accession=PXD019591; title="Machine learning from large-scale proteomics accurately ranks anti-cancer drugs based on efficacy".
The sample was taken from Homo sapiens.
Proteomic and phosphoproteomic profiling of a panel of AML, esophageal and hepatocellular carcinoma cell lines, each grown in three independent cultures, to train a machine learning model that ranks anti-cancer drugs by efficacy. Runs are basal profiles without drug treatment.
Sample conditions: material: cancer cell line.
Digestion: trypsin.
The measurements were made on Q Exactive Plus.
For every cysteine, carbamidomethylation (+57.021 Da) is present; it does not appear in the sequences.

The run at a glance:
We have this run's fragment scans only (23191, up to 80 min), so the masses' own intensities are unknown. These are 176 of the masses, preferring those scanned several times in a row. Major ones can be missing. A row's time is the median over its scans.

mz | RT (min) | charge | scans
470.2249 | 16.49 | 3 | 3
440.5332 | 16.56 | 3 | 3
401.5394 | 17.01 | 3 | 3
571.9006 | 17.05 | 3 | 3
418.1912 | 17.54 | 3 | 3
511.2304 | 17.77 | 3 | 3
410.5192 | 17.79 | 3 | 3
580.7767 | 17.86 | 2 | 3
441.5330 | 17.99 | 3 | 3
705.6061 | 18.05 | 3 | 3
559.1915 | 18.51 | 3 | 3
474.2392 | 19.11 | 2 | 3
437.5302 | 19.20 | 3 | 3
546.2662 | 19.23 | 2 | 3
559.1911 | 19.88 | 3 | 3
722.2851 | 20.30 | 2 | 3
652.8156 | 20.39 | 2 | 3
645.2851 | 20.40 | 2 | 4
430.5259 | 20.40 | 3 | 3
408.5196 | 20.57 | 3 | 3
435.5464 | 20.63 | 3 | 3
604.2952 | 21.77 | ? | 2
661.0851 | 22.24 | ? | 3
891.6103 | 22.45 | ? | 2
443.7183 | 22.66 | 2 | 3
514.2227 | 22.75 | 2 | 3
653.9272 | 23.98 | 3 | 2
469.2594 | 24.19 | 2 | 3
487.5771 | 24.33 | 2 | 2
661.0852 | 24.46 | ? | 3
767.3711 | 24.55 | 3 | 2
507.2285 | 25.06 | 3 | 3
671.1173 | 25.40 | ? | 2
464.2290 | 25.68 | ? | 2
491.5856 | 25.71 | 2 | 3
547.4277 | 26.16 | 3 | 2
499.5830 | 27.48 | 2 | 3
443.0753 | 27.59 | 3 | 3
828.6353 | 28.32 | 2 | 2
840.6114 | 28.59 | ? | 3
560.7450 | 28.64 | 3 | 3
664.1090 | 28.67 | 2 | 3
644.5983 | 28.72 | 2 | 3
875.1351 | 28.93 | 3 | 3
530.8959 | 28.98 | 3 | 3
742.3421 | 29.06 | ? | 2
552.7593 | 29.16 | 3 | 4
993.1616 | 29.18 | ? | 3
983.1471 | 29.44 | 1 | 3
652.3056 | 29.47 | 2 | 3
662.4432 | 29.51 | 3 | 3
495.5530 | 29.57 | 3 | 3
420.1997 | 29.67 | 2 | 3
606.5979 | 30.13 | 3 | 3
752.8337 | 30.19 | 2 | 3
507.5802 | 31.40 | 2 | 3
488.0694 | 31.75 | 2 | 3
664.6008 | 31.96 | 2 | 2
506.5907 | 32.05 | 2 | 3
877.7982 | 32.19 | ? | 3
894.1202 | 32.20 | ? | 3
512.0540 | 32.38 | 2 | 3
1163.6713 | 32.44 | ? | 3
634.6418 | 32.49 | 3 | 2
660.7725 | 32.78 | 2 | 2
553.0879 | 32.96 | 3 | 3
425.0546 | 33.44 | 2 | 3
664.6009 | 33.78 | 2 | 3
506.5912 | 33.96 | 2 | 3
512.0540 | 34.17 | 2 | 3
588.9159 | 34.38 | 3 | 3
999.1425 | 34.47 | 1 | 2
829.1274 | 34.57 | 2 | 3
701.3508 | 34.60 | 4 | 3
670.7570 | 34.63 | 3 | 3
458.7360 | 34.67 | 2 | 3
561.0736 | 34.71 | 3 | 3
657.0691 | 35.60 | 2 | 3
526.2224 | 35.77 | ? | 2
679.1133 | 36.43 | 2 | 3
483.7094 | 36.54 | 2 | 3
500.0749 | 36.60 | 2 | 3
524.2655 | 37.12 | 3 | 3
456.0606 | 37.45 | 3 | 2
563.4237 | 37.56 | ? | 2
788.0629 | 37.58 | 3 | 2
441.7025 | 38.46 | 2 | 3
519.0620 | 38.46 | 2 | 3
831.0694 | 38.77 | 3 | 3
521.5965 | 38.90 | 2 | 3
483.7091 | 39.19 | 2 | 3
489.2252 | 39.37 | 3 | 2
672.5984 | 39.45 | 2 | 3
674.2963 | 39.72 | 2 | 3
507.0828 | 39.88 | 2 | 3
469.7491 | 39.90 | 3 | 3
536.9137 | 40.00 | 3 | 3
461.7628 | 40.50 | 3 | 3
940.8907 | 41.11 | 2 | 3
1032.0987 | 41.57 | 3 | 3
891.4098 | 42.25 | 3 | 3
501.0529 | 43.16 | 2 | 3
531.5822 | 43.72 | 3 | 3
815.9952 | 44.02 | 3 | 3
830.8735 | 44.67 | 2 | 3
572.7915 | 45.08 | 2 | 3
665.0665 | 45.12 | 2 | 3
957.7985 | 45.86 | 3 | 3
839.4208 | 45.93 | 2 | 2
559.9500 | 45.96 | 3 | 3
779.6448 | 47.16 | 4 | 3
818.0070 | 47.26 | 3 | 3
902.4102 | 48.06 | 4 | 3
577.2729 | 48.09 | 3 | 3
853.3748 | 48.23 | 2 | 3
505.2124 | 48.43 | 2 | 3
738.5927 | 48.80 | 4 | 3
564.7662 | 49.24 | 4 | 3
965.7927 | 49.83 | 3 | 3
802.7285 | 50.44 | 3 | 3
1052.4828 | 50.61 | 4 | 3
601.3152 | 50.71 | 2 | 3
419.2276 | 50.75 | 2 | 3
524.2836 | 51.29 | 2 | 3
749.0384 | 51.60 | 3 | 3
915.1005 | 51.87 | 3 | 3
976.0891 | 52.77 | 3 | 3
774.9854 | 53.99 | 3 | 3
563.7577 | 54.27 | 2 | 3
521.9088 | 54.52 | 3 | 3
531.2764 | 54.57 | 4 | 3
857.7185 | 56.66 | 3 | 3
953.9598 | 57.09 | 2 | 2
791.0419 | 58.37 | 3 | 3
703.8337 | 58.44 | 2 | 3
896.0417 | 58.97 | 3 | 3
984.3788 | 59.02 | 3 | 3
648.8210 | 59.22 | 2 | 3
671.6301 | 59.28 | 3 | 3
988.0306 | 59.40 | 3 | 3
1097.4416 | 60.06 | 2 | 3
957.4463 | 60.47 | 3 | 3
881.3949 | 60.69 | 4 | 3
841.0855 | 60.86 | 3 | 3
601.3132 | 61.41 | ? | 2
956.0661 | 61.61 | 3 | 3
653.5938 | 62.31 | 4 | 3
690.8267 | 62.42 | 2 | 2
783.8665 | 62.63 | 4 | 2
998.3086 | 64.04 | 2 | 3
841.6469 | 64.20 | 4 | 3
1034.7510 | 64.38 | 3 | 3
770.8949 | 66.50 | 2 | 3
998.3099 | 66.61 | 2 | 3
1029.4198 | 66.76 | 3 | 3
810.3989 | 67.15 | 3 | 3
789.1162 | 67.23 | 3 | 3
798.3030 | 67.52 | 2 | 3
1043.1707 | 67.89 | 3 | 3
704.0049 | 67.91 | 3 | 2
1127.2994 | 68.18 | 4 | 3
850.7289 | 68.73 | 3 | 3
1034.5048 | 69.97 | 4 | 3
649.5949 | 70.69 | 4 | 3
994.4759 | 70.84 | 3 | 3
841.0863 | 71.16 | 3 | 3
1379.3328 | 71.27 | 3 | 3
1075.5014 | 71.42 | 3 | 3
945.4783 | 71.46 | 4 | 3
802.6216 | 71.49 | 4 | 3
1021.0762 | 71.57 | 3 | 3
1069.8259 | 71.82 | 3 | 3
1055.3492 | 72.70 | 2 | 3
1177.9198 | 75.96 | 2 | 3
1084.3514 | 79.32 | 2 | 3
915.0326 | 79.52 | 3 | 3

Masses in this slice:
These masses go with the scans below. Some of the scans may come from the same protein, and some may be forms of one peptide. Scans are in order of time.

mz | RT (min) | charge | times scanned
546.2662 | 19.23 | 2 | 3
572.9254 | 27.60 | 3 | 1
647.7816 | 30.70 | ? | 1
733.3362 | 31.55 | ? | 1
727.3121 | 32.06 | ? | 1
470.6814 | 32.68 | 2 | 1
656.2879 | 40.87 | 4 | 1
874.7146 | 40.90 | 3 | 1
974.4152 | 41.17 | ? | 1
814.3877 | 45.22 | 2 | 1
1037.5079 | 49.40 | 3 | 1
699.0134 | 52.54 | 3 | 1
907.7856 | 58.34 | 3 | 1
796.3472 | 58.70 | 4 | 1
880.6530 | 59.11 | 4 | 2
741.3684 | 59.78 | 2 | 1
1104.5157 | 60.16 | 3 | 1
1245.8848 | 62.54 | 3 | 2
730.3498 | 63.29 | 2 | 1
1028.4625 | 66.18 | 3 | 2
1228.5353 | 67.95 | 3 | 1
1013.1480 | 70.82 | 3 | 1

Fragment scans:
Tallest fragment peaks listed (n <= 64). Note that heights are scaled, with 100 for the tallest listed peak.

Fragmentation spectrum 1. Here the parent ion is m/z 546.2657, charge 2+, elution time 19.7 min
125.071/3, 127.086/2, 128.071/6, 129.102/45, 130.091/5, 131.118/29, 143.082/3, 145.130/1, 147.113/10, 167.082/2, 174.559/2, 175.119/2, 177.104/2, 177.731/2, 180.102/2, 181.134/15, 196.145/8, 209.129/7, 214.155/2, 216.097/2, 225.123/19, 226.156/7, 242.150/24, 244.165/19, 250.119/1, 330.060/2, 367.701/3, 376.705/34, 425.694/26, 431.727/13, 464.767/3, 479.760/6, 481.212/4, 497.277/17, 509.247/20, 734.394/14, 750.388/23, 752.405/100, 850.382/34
Interpretation: LQPERGS[Phospho]PK
Posterior probability: 0.70
Alternatives: anything else - 0.30
Matched peaks: 129.102 = y1-H2O, 147.113 = y1, 214.155 = a2, 225.123 = b2-NH3, 226.156 = y2-H2O, 242.150 = b2, 244.165 = y2, 376.705 = y7-H3PO4++, 425.694 = y7++, 481.212 = y8-NH3++, 497.277 = parent-H3PO4++, 750.388 = b7-H3PO4, 752.405 = y7-H3PO4, 850.382 = y7

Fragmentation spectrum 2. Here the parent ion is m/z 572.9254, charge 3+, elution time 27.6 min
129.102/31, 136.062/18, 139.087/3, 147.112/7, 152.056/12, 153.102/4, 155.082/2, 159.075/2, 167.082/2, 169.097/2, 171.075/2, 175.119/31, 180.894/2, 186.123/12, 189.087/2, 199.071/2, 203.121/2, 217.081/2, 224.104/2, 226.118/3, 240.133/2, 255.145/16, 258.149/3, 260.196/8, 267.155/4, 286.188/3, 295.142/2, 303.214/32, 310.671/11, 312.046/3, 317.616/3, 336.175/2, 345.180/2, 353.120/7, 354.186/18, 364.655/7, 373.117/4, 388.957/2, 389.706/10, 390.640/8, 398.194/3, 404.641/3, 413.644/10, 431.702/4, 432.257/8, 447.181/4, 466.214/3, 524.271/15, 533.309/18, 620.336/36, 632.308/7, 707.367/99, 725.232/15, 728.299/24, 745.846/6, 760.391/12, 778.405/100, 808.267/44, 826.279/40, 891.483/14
Interpretation: KGS[Phospho]PCDTLASSTEKR
Posterior probability: 0.99
Matched peaks: 159.075 = internal AS, 169.097 = b2-NH3, 171.075 = internal ST-H2O, 175.119 = y1, 186.123 = b2, 189.087 = internal ST, 199.071 = internal DT-H2O, 217.081 = internal DT, 255.145 = b3-H3PO4, 258.149 = y4-H2O++, 267.155 = y4++, 286.188 = y2-NH3, 303.214 = y2, 310.671 = y5++, 345.180 = y6-H2O++, 353.120 = b3, 354.186 = y6++, 364.655 = b7-H3PO4++, 373.117 = internal PCD, 389.706 = y7++, 404.641 = b7-H2O++, 413.644 = b7++, 432.257 = y3, 533.309 = y4, 620.336 = y5, 707.367 = y6, 725.232 = b6, 728.299 = b7-H3PO4, 745.846 = y14-H3PO4++, 760.391 = y7-H2O, 778.405 = y7, 808.267 = b7-H2O, 826.279 = b7, 891.483 = y8

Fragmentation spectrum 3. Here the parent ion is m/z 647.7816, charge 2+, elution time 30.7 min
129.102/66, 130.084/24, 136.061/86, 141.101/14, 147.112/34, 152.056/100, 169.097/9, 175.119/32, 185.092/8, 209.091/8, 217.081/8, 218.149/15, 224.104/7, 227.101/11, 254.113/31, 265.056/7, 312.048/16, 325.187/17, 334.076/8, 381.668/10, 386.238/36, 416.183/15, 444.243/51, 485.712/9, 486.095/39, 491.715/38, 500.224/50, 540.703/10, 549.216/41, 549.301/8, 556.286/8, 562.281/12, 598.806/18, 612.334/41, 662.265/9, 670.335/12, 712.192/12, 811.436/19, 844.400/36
Interpretation: S[Phospho]PSVSSPEPAEK
Posterior probability: 0.85
Alternatives: SPS[Phospho]VSSPEPAEK - 0.10
Too few site-determining ions to place the modification firmly.
Matched peaks for the first candidate: 129.102 = y1-H2O, 130.084 = y1-NH3, 147.112 = y1, 254.113 = b3-H3PO4, 265.056 = b2, 334.076 = b3-H2O, 444.243 = y4, 670.335 = y6, 844.400 = y8

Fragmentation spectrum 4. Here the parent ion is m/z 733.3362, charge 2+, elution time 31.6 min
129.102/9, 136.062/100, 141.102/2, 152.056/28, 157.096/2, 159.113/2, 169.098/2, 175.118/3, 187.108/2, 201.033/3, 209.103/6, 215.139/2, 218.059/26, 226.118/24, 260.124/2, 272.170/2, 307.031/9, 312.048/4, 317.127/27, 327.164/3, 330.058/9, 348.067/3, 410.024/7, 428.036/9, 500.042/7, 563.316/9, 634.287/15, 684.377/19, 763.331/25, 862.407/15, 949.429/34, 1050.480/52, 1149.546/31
Interpretation: GCVVTSVESNSNGR
Posterior probability: 0.99
Matched peaks: 159.113 = internal SV-CO, 169.098 = internal SV-H2O, 175.118 = y1, 187.108 = internal SV, 218.059 = b2, 317.127 = b3, 634.287 = y6, 763.331 = y7, 862.407 = y8, 949.429 = y9, 1050.480 = y10, 1149.546 = y11

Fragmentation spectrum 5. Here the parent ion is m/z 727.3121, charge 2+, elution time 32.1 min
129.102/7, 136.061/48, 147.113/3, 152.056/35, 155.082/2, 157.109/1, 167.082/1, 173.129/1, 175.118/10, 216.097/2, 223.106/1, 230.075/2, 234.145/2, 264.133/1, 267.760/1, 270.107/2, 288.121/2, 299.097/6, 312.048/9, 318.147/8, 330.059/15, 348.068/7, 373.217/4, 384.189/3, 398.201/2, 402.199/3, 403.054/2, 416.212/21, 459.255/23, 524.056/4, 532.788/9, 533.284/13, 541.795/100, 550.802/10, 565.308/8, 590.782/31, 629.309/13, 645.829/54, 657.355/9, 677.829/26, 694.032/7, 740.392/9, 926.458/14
Interpretation: GGDSIGET[Phospho]PTPGASK
Posterior probability: 0.90
Matched peaks: 129.102 = y1-H2O, 147.113 = y1, 230.075 = b3, 234.145 = y2, 299.097 = b4-H2O, 459.255 = y5, 657.355 = y7, 740.392 = y8-H3PO4, 926.458 = y10-H3PO4

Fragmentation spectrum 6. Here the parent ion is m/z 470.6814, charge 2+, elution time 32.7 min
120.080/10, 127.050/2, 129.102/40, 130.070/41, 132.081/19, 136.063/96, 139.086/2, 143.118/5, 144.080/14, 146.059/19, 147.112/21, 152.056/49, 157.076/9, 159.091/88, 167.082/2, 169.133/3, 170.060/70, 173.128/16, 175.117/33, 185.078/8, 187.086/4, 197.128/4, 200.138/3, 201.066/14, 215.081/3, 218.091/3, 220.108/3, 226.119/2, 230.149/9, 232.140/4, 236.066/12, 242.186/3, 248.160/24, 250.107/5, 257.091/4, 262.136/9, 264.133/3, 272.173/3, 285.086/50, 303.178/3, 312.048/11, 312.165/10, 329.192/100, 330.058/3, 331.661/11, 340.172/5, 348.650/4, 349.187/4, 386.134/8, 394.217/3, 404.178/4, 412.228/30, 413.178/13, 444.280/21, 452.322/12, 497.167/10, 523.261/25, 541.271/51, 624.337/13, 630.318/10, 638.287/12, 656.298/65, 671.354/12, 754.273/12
Interpretation: WDET[Phospho]PGR
Posterior probability: 0.99
Matched peaks: 159.091 = immonium W, 175.117 = y1, 232.140 = y2, 312.165 = y3-NH3, 329.192 = y3, 412.228 = y4-H3PO4, 541.271 = y5-H3PO4, 656.298 = y6-H3PO4, 754.273 = y6

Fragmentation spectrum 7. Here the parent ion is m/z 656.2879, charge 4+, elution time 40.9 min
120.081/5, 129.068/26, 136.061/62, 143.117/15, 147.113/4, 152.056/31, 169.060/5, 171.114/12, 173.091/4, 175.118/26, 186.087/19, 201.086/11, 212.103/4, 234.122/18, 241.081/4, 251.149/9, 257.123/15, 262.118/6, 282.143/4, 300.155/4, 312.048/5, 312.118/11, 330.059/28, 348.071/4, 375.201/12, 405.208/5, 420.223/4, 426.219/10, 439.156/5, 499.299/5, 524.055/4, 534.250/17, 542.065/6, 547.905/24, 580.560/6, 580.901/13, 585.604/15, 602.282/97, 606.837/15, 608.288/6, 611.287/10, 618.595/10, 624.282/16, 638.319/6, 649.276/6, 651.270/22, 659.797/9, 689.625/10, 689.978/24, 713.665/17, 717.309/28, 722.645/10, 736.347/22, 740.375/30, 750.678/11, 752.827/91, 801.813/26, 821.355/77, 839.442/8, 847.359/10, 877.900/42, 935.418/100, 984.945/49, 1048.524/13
Interpretation: AGQEAVVDLHADDSRIS[Phospho]EDETER
Posterior probability: 0.80
Alternatives: AGQEAVVDLHADDS[Phospho]RISEDETER - 0.20
Too few site-determining ions to place the modification firmly.
Matched peaks for the first candidate: 143.117 = internal AV-CO, 171.114 = internal AV, 173.091 = internal EA-CO, 175.118 = y1, 186.087 = internal GQ, 201.086 = internal EA, 251.149 = internal LH, 257.123 = b3, 282.143 = internal EAV-H2O, 300.155 = internal EAV, 405.208 = y3, 439.156 = internal HADD, 534.250 = y4, 580.560 = y14+++, 602.282 = y10-H3PO4++, 638.319 = b7-NH3, 649.276 = y5, 651.270 = y10++, 659.797 = y11-H3PO4++, 689.625 = y17+++, 717.309 = y12-H3PO4++, 722.645 = y18+++, 752.827 = y13-H3PO4++, 801.813 = y13++, 821.355 = y14-H3PO4++, 877.900 = y15-H3PO4++, 935.418 = y16-H3PO4++, 984.945 = y17-H3PO4++

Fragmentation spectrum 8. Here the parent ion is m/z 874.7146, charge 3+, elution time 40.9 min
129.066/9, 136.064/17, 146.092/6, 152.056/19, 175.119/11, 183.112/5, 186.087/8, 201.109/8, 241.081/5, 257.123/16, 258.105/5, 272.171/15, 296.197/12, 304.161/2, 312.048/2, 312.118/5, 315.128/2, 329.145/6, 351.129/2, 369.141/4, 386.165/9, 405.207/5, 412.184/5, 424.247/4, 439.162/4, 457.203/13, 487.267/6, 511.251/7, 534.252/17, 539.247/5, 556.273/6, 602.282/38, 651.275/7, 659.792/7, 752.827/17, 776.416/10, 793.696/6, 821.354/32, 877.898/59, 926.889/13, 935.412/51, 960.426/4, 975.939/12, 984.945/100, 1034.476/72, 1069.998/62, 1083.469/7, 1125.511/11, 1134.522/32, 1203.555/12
Interpretation: AGQEAVVDLHADDSRIS[Phospho]EDETER
Posterior probability: 0.95
Matched peaks: 129.066 = b2, 175.119 = y1, 186.087 = internal GQ, 257.123 = b3, 304.161 = y2, 315.128 = internal GQE, 329.145 = internal QEA, 369.141 = b4-NH3, 386.165 = b4, 405.207 = y3, 457.203 = b5, 534.252 = y4, 539.247 = b6-NH3, 556.273 = b6, 602.282 = y10-H3PO4++, 651.275 = y10++, 659.792 = y11-H3PO4++, 752.827 = y13-H3PO4++, 821.354 = y14-H3PO4++, 877.898 = y15-H3PO4++, 926.889 = y15++, 935.412 = y16-H3PO4++, 960.426 = y8-H3PO4, 984.945 = y17-H3PO4++, 1034.476 = y18-H3PO4++, 1069.998 = y19-H3PO4++, 1083.469 = y18++, 1134.522 = y20-H3PO4++, 1203.555 = y10-H3PO4

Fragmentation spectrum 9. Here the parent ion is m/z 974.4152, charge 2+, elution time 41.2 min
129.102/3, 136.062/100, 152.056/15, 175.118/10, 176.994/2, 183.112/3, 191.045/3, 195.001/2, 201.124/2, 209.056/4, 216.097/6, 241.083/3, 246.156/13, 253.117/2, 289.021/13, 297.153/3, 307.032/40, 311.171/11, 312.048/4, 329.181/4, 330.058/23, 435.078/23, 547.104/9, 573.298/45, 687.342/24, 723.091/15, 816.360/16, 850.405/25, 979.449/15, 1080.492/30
Interpretation: ISQVS[Phospho]SGETEYNPTEAR
Posterior probability: 0.55
Alternatives: ISQVSS[Phospho]GETEYNPTEAR - 0.45
Too few site-determining ions to place the modification firmly.
Matched peaks for the first candidate: 175.118 = y1, 183.112 = b2-H2O, 201.124 = b2, 246.156 = y2, 311.171 = b3-H2O, 329.181 = b3, 573.298 = y5, 687.342 = y6, 850.405 = y7, 979.449 = y8, 1080.492 = y9

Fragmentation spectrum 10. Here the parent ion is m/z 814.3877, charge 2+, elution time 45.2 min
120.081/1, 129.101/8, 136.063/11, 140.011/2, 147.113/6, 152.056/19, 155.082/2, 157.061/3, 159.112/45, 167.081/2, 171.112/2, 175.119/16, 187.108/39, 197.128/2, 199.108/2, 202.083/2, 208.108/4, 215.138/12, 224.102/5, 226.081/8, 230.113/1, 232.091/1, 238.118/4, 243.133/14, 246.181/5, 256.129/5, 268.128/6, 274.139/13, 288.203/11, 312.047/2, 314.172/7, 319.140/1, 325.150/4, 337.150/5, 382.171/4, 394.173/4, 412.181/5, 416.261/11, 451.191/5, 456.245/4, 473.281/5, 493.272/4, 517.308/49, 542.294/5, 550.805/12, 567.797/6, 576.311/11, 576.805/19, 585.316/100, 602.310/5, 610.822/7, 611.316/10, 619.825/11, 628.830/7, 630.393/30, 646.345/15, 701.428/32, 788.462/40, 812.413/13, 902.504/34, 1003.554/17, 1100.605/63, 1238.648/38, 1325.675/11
Interpretation: SVSSS[Phospho]PTNSAITQLR
Posterior probability: 0.95
Matched peaks: 159.112 = a2, 171.112 = internal PT-CO, 175.119 = y1, 187.108 = b2, 197.128 = internal IT-H2O, 199.108 = internal PT, 202.083 = internal NS, 215.138 = internal IT, 230.113 = internal TQ, 256.129 = b3-H2O, 274.139 = b3, 288.203 = y2, 416.261 = y3, 493.272 = y9-H2O++, 517.308 = y4, 542.294 = y10-NH3++, 550.805 = y10++, 585.316 = y11-H3PO4++, 628.830 = y12-H3PO4++, 630.393 = y5, 701.428 = y6, 788.462 = y7, 902.504 = y8, 1003.554 = y9, 1100.605 = y10

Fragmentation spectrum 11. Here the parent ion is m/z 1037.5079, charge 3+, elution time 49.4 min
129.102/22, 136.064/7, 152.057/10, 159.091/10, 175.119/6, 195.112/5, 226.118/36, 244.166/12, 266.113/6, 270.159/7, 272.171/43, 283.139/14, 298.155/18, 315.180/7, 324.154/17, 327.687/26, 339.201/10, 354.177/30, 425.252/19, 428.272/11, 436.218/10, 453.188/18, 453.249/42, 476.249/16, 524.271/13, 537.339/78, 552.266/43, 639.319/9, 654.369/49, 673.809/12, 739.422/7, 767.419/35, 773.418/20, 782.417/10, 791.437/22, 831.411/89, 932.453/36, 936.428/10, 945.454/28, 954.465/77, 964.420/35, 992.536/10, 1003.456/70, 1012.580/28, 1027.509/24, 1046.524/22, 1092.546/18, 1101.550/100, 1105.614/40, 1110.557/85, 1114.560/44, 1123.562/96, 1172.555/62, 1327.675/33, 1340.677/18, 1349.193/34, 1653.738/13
Interpretation: KWPQGAVPQLPPSAPATSEMTTT[Phospho]PERPR
Posterior probability: 0.60
Alternatives: KWPQGAVPQLPPSAPATS[Phospho]EMTTTPERPR - 0.10; KWPQGAVPQLPPSAPATSEMTT[Phospho]TPERPR - 0.05; KWPQGAVPQLPPS[Phospho]APATSEMTTTPERPR - 0.05; anything else - 0.20
Too few site-determining ions to place the modification firmly.
Matched peaks for the first candidate: 159.091 = immonium W, 175.119 = y1, 272.171 = y2, 283.139 = internal PQG, 298.155 = b2-NH3, 315.180 = b2, 327.687 = y5++, 339.201 = internal PQL, 354.177 = internal PQGA, 428.272 = y3, 453.249 = internal PQGAV, 654.369 = y5, 739.422 = a7, 767.419 = b7, 936.428 = y7, 954.465 = y18-H3PO4++, 992.536 = b9, 1003.456 = y18++, 1105.614 = b10, 1123.562 = y21-H3PO4++, 1172.555 = y21++, 1653.738 = y14

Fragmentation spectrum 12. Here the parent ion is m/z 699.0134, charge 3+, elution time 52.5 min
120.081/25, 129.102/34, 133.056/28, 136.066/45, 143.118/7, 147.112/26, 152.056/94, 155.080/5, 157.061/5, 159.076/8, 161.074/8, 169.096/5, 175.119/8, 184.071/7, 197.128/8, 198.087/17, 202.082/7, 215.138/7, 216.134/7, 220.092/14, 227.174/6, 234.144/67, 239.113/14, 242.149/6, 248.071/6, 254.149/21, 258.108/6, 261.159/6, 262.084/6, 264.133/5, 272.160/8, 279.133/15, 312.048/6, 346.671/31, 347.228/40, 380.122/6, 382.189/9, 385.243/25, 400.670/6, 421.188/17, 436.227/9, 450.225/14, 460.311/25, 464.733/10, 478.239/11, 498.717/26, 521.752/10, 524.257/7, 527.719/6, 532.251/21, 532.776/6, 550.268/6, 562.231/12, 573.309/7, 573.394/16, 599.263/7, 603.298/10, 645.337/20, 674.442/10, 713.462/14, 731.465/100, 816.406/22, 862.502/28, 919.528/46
Interpretation: QLTHS[Phospho]LGGGTGSGMGTLLISK
Posterior probability: 0.50
Alternatives: QLTHSLGGGT[Phospho]GSGMGTLLISK - 0.15; QLT[Phospho]HSLGGGTGSGMGTLLISK - 0.15; QLTHSLGGGTGS[Phospho]GMGTLLISK - 0.10
Too few site-determining ions to place the modification firmly.
Matched peaks for the first candidate: 129.102 = y1-H2O, 147.112 = y1, 184.071 = internal GSG-H2O, 202.082 = internal GSG, 216.134 = y2-H2O, 234.144 = y2, 242.149 = b2, 254.149 = internal GTL-H2O, 272.160 = internal GTL, 347.228 = y3, 385.243 = internal GTLL, 400.670 = b7-NH3++, 460.311 = y4, 573.394 = y5, 674.442 = y6, 731.465 = y7, 862.502 = y8, 919.528 = y9

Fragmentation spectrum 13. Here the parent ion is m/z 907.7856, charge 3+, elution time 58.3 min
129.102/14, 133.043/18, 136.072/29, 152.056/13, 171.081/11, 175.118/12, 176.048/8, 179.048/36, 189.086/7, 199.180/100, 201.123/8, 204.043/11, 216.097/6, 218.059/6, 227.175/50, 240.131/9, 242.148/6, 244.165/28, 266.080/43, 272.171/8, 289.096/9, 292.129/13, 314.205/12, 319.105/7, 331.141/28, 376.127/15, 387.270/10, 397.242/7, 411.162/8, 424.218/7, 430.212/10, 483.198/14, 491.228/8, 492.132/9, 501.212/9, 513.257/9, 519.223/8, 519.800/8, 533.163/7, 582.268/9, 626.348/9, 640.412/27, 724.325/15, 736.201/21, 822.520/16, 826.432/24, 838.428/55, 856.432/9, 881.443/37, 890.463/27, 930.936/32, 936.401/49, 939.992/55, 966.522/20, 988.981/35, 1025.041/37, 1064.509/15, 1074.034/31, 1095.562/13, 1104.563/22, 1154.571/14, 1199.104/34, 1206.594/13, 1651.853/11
Interpretation: LLSTCGLVQSVELQEKPDLAES[Phospho]PK
Posterior probability: 0.99
Matched peaks: 129.102 = y1-H2O, 133.043 = immonium C(cam), 189.086 = internal ST, 199.180 = a2, 201.123 = internal LS, 216.097 = internal QS, 218.059 = internal CG, 227.175 = b2, 242.148 = internal LQ, 244.165 = y2, 314.205 = b3, 319.105 = internal TCG, 331.141 = internal CGL, 397.242 = b4-H2O, 411.162 = y3, 430.212 = internal CGLV, 626.348 = y6-H3PO4, 724.325 = y6, 826.432 = y15-H3PO4++, 838.428 = y8-H3PO4, 890.463 = y16-H3PO4++, 930.936 = y16-NH3++, 936.401 = y8, 939.992 = y17-H3PO4++, 966.522 = y9-H3PO4, 988.981 = y17++, 1025.041 = y19-H3PO4++, 1064.509 = y9, 1074.034 = y19++, 1095.562 = y10-H3PO4, 1199.104 = y22-H3PO4++, 1651.853 = y15-H3PO4

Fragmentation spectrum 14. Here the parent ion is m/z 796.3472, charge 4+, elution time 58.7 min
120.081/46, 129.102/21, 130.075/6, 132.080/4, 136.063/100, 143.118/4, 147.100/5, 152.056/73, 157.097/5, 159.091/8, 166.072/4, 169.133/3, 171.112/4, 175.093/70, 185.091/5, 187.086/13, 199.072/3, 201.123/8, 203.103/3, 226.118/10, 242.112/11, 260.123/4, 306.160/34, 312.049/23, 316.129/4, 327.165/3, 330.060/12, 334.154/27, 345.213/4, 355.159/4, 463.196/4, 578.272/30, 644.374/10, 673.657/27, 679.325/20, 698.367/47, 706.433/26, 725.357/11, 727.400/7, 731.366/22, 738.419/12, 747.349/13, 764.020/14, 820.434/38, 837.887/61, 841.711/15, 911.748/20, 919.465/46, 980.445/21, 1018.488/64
Interpretation: FWEVIS[Phospho]DEHGIDPTGTYHGDSDLQLDR
Posterior probability: 0.90
Matched peaks: 120.081 = immonium F, 159.091 = immonium W, 242.112 = internal TGT-H2O, 260.123 = internal TGT, 306.160 = a2, 334.154 = b2, 463.196 = b3, 578.272 = y10++, 644.374 = y5, 837.887 = y15++, 980.445 = y18++

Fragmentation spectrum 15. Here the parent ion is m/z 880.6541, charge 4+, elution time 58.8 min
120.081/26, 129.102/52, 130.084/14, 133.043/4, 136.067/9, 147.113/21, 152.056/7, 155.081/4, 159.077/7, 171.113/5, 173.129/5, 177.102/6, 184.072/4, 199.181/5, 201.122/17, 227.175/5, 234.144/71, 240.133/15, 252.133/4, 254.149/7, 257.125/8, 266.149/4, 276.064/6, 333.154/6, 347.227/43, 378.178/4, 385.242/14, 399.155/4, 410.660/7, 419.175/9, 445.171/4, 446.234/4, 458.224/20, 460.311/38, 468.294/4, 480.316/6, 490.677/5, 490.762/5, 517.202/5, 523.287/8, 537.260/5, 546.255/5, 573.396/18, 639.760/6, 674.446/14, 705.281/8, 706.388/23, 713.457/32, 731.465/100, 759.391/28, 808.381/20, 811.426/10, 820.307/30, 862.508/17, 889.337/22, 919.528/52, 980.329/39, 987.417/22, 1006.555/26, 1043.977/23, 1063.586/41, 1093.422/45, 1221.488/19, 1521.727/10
Interpretation: KEAESCDCLQGFQLTHS[Phospho]LGGGTGSGMGTLLISK
Posterior probability: 0.45
Alternatives: KEAESCDCLQGFQLT[Phospho]HSLGGGTGSGMGTLLISK - 0.25; KEAESCDCLQGFQLTHS[Phospho]LGGGTGSGMGTLLLSK - 0.25
Matched peaks for the first candidate: 120.081 = immonium F, 129.102 = y1-H2O, 130.084 = y1-NH3, 133.043 = immonium C(cam), 147.113 = y1, 159.077 = internal GT, 171.113 = internal LG, 173.129 = internal IS-CO, 199.181 = internal LL-CO, 201.122 = internal IS, 227.175 = internal LL, 234.144 = y2, 240.133 = b2-H2O, 276.064 = internal CD, 333.154 = internal QGF, 347.227 = y3, 385.242 = internal GTLL, 410.660 = b7++, 458.224 = b4, 460.311 = y4, 490.677 = b8++, 517.202 = internal DCLQ, 523.287 = y11-H2O++, 573.396 = y5, 639.760 = b11++, 674.446 = y6, 705.281 = b6, 713.457 = y7-H2O, 731.465 = y7, 759.391 = y17-H3PO4++, 808.381 = y17++, 820.307 = b7, 862.508 = y8, 919.528 = y9, 980.329 = b8, 987.417 = b17-H3PO4++, 1006.555 = y10, 1043.977 = b18-H3PO4++, 1063.586 = y11, 1093.422 = b9, 1221.488 = b10

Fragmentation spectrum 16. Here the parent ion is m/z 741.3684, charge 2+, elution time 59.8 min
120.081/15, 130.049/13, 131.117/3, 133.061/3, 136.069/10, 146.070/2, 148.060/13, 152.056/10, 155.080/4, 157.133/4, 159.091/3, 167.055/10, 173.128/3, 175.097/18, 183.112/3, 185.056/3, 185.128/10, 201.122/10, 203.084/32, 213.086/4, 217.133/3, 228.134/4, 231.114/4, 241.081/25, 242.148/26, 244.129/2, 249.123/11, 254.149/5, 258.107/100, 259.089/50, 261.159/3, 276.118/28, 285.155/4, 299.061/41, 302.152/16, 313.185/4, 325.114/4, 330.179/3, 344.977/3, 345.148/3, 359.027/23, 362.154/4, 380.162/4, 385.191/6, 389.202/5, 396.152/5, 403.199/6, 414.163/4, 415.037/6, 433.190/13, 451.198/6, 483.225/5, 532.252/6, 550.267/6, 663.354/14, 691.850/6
Interpretation: MAVTFIGNSTAIQE
Posterior probability: 0.99
Matched peaks: 120.081 = immonium F, 130.049 = y1-H2O, 148.060 = y1, 157.133 = internal AI-CO, 173.128 = internal VT-CO, 183.112 = internal VT-H2O, 185.128 = internal AI, 201.122 = internal VT, 203.084 = b2, 231.114 = internal TF-H2O, 242.148 = internal IQ, 249.123 = internal TF, 258.107 = y2-H2O, 259.089 = y2-NH3, 261.159 = internal FI, 276.118 = y2, 285.155 = internal IGN, 302.152 = b3, 313.185 = internal AIQ, 385.191 = b4-H2O, 389.202 = y3, 403.199 = b4, 532.252 = b5-H2O, 550.267 = b5, 663.354 = b6

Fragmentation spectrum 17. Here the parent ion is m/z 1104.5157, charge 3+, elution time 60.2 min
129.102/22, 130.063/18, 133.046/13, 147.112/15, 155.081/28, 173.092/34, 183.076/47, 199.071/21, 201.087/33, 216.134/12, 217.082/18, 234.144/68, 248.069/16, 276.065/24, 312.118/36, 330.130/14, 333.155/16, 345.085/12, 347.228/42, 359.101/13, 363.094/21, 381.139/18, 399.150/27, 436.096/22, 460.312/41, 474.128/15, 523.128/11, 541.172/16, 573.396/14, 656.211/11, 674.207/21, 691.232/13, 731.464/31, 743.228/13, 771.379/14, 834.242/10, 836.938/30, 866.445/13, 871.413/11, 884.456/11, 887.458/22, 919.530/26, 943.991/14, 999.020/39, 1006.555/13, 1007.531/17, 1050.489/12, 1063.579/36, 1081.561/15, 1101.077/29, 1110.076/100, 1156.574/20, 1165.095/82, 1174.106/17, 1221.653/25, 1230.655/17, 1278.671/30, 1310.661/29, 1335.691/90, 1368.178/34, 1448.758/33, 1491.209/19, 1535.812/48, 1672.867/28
Interpretation: EAESCDCLQGFQLTHSLGGGTGSGMGTLLISK
Posterior probability: 0.65
Alternatives: EAESCDCLQGFQLTHSLGGGTGSGMGTLLLSK - 0.30
These differ only by I and L, which have the same mass.
Matched peaks for the first candidate: 129.102 = y1-H2O, 147.112 = y1, 173.092 = a2, 183.076 = b2-H2O, 199.071 = internal ES-H2O, 201.087 = b2, 216.134 = y2-H2O, 217.082 = internal ES, 234.144 = y2, 248.069 = internal SC, 276.065 = internal CD, 312.118 = b3-H2O, 330.130 = b3, 333.155 = internal QGF, 345.085 = internal SCD-H2O, 347.228 = y3, 363.094 = internal SCD, 399.150 = b4-H2O, 436.096 = internal CDC, 460.312 = y4, 523.128 = internal SCDC, 573.396 = y5, 674.207 = b6-H2O, 731.464 = y7, 834.242 = b7-H2O, 836.938 = y18++, 887.458 = y19++, 919.530 = y9, 999.020 = y21-H2O++, 1006.555 = y10, 1063.579 = y11, 1081.561 = y22++, 1101.077 = y23-H2O++, 1110.076 = y23++, 1165.095 = y24-H2O++, 1174.106 = y24++, 1221.653 = y13, 1230.655 = y25++, 1278.671 = y14, 1310.661 = y26++, 1335.691 = y15, 1368.178 = y27++, 1535.812 = y17, 1672.867 = y18

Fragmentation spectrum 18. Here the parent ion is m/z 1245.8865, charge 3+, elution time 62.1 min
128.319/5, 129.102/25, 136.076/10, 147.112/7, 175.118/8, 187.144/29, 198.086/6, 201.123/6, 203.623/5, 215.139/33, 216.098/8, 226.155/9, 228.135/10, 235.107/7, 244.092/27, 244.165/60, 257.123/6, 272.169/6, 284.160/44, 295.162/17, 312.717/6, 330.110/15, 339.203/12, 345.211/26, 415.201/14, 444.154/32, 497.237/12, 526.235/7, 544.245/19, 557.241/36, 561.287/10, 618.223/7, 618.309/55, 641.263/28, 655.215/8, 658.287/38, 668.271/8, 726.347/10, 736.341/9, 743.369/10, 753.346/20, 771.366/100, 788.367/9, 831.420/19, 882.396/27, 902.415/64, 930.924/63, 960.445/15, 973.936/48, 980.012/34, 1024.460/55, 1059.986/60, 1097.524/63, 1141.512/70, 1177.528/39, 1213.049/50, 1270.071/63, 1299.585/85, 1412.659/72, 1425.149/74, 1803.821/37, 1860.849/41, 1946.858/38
Interpretation: TLS[Phospho]MENIQSLNAAYATSGPMYLSDHENVGSETPK
Posterior probability: 0.90
Alternatives: TLSMENIQS[Phospho]LNAAYATSGPMYLSDHENVGSETPK - 0.05
Too few site-determining ions to place the modification firmly.
Matched peaks for the first candidate: 129.102 = y1-H2O, 136.076 = immonium Y, 147.112 = y1, 187.144 = a2, 198.086 = internal QS-H2O, 201.123 = internal SL, 215.139 = b2, 216.098 = internal QS, 226.155 = y2-H2O, 228.135 = internal NI, 235.107 = internal AY, 244.092 = internal EN, 244.165 = y2, 257.123 = internal NAA, 284.160 = b3-H3PO4, 345.211 = y3, 415.201 = b4-H3PO4, 544.245 = b5-H3PO4, 561.287 = y5, 618.309 = y6, 658.287 = b6-H3PO4, 771.366 = b7-H3PO4, 788.367 = y14++, 831.420 = y8, 902.415 = y16++, 930.924 = y17++, 1097.524 = y10, 1177.528 = y22++, 1213.049 = y23++, 1270.071 = y24++, 1299.585 = y12, 1412.659 = y13, 1425.149 = y27-H2O++, 1803.821 = y16, 1860.849 = y17

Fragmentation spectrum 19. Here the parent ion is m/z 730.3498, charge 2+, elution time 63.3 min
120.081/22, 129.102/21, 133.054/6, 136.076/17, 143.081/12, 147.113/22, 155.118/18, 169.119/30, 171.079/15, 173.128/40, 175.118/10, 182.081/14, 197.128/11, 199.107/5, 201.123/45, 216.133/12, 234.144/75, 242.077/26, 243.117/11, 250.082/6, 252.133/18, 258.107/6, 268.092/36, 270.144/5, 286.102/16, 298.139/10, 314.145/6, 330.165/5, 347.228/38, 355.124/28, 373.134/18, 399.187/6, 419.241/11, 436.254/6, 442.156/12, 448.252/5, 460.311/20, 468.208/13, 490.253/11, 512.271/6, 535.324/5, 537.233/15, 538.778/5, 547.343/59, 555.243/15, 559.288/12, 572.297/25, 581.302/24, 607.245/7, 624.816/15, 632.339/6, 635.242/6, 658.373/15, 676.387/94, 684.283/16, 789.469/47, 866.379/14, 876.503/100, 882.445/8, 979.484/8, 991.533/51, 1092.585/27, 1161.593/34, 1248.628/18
Interpretation: LSS[Phospho]TDSLESLLSK
Posterior probability: 0.98
Matched peaks: 129.102 = y1-H2O, 147.113 = y1, 173.128 = a2, 201.123 = b2, 216.133 = y2-H2O, 234.144 = y2, 270.144 = b3-H3PO4, 330.165 = internal SLE, 347.228 = y3, 460.311 = y4, 547.343 = y5, 581.302 = y11-H3PO4++, 624.816 = y12-H3PO4++, 658.373 = y6-H2O, 676.387 = y6, 789.469 = y7, 876.503 = y8, 991.533 = y9, 1092.585 = y10, 1161.593 = y11-H3PO4, 1248.628 = y12-H3PO4

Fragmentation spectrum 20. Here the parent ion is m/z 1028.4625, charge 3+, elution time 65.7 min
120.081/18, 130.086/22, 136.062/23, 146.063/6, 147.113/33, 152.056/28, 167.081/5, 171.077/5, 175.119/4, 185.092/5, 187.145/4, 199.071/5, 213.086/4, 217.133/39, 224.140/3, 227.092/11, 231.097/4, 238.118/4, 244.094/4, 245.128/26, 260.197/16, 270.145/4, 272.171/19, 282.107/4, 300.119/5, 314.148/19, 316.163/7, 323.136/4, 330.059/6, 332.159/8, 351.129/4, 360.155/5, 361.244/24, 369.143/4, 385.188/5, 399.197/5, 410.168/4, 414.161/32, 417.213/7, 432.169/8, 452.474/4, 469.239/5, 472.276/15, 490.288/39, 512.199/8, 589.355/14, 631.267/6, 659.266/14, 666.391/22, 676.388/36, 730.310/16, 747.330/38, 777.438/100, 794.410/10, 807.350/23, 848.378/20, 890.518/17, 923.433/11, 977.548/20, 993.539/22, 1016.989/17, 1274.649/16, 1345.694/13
Interpretation: QSTDPFATSSTDPFSAANNS[Phospho]SITSVETLK
Posterior probability: 0.95
Matched peaks: 120.081 = immonium F, 130.086 = y1-NH3, 147.113 = y1, 185.092 = internal DP-CO, 199.071 = b2-NH3, 213.086 = internal DP, 217.133 = internal PF-CO, 231.097 = internal ET, 245.128 = internal PF, 260.197 = y2, 300.119 = b3-NH3, 314.148 = internal PFS-H2O, 316.163 = internal PFA, 332.159 = internal PFS, 360.155 = internal DPF, 361.244 = y3, 414.161 = b4-H2O, 417.213 = internal PFAT, 432.169 = b4, 472.276 = y4-H2O, 490.288 = y4, 512.199 = b5-NH3, 589.355 = y5, 659.266 = b6-NH3, 676.388 = y6, 730.310 = b7-NH3, 747.330 = b7, 777.438 = y7, 848.378 = b8, 890.518 = y8, 923.433 = y17++, 977.548 = y9, 1274.649 = y12-H3PO4, 1345.694 = y13-H3PO4

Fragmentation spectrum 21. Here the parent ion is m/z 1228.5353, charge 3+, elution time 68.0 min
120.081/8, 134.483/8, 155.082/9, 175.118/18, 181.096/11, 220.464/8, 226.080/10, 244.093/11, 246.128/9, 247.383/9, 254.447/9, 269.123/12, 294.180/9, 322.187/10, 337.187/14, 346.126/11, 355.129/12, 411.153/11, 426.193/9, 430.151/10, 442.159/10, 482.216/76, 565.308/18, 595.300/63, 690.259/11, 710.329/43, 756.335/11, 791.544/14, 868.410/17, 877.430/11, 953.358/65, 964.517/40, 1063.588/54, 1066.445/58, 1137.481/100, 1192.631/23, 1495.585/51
Interpretation: NATLSVHQLVENTDETYCIDNEALY[Phospho]DICFR
Posterior probability: 0.90
Matched peaks: 120.081 = immonium F, 175.118 = y1, 226.080 = internal EN-H2O, 244.093 = internal EN, 269.123 = b3-H2O, 322.187 = y2, 346.126 = internal TDE, 482.216 = y3, 595.300 = y4, 710.329 = y5, 868.410 = b16-NH3++, 953.358 = y6, 964.517 = b9, 1063.588 = b10, 1066.445 = y7, 1137.481 = y8, 1192.631 = b11, 1495.585 = y11

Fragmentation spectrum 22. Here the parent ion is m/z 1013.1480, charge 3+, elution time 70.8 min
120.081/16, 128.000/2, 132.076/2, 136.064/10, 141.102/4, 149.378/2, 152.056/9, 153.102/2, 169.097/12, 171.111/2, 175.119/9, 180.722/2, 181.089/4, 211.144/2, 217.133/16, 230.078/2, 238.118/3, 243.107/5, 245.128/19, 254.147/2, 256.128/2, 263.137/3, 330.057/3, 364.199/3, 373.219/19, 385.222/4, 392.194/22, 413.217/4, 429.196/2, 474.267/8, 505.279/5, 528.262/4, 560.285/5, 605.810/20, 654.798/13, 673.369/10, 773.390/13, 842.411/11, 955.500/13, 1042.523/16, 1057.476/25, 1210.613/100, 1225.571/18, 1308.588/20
Interpretation: NQGETPTTEVPAPFFLPASLS[Phospho]ANNTPTR
Posterior probability: 0.90
Matched peaks: 120.081 = immonium F, 141.102 = internal PA-CO, 169.097 = internal PA, 175.119 = y1, 211.144 = internal LP, 217.133 = internal PF-CO, 238.118 = internal PAS-H2O, 243.107 = b2, 245.128 = internal PF, 256.128 = internal PAS, 373.219 = y3, 392.194 = internal PFF, 413.217 = internal PAPF, 429.196 = internal ETPT, 474.267 = y4, 505.279 = internal PFFL, 528.262 = internal PTTEV, 560.285 = internal PAPFF, 605.810 = y12-H3PO4++, 654.798 = y12++, 673.369 = internal PAPFFL, 773.390 = y7, 842.411 = y8-H3PO4, 955.500 = y9-H3PO4, 1042.523 = y10-H3PO4, 1057.476 = b10, 1210.613 = y12-H3PO4, 1225.571 = b12, 1308.588 = y12

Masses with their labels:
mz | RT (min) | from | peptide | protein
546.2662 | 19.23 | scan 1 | LQPERGS[Phospho]PK (uncertain) | ACIN1, if the peptide is right
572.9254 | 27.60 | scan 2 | KGS[Phospho]PCDTLASSTEKR | NCOA1
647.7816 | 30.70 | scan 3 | S[Phospho]PSVSSPEPAEK (site uncertain) | SRRM2
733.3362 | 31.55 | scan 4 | GCVVTSVESNSNGR | PLEK
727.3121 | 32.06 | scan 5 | GGDSIGET[Phospho]PTPGASK | SF3B1
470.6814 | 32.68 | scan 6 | WDET[Phospho]PGR | SF3B1
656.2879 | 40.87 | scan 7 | AGQEAVVDLHADDSRIS[Phospho]EDETER (site uncertain) | ACIN1
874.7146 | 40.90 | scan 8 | AGQEAVVDLHADDSRIS[Phospho]EDETER | ACIN1
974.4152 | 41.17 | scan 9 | ISQVS[Phospho]SGETEYNPTEAR (site uncertain) | NBEAL2
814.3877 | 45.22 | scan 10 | SVSSS[Phospho]PTNSAITQLR | ZEB2
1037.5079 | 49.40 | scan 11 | KWPQGAVPQLPPSAPATSEMTTT[Phospho]PERPR (uncertain) | CAD, if the peptide is right
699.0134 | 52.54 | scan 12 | QLTHS[Phospho]LGGGTGSGMGTLLISK (site uncertain) | TUBB (or a close relative)
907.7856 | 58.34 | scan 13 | LLSTCGLVQSVELQEKPDLAES[Phospho]PK | RRP7A
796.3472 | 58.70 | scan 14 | FWEVIS[Phospho]DEHGIDPTGTYHGDSDLQLDR | TUBB
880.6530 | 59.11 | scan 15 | KEAESCDCLQGFQLTHS[Phospho]LGGGTGSGMGTLLISK (site uncertain) | TUBB (or a close relative)
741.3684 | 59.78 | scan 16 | MAVTFIGNSTAIQE | TUBB
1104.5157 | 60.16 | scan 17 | EAESCDCLQGFQLTHSLGGGTGSGMGTLLISK (I or L uncertain) | TUBB (or a close relative)
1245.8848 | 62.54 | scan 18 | TLS[Phospho]MENIQSLNAAYATSGPMYLSDHENVGSETPK (site uncertain) | ERC1
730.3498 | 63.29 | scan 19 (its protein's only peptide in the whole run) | LSS[Phospho]TDSLESLLSK | HBS1L (rests on one peptide)
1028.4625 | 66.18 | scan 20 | QSTDPFATSSTDPFSAANNS[Phospho]SITSVETLK | EPS15
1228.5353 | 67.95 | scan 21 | NATLSVHQLVENTDETYCIDNEALY[Phospho]DICFR | TUBB (or a close relative)
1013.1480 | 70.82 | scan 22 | NQGETPTTEVPAPFFLPASLS[Phospho]ANNTPTR | CDC23

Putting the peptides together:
- Scans 5 and 6: 2 peptides of Splicing factor 3B subunit 1 (SF3B1, O75533). These scans cover residues 232-238 and 319-333 of its 1304 residues.
- Scans 12, 14, 15, 16, 17 and 21: 6 peptides of Tubulin beta chain (TUBB, P07437). These scans cover residues 20-46, 122-154, 184-213 and 363-376 of its 444 residues. 4 of the peptides could also come from a close relative.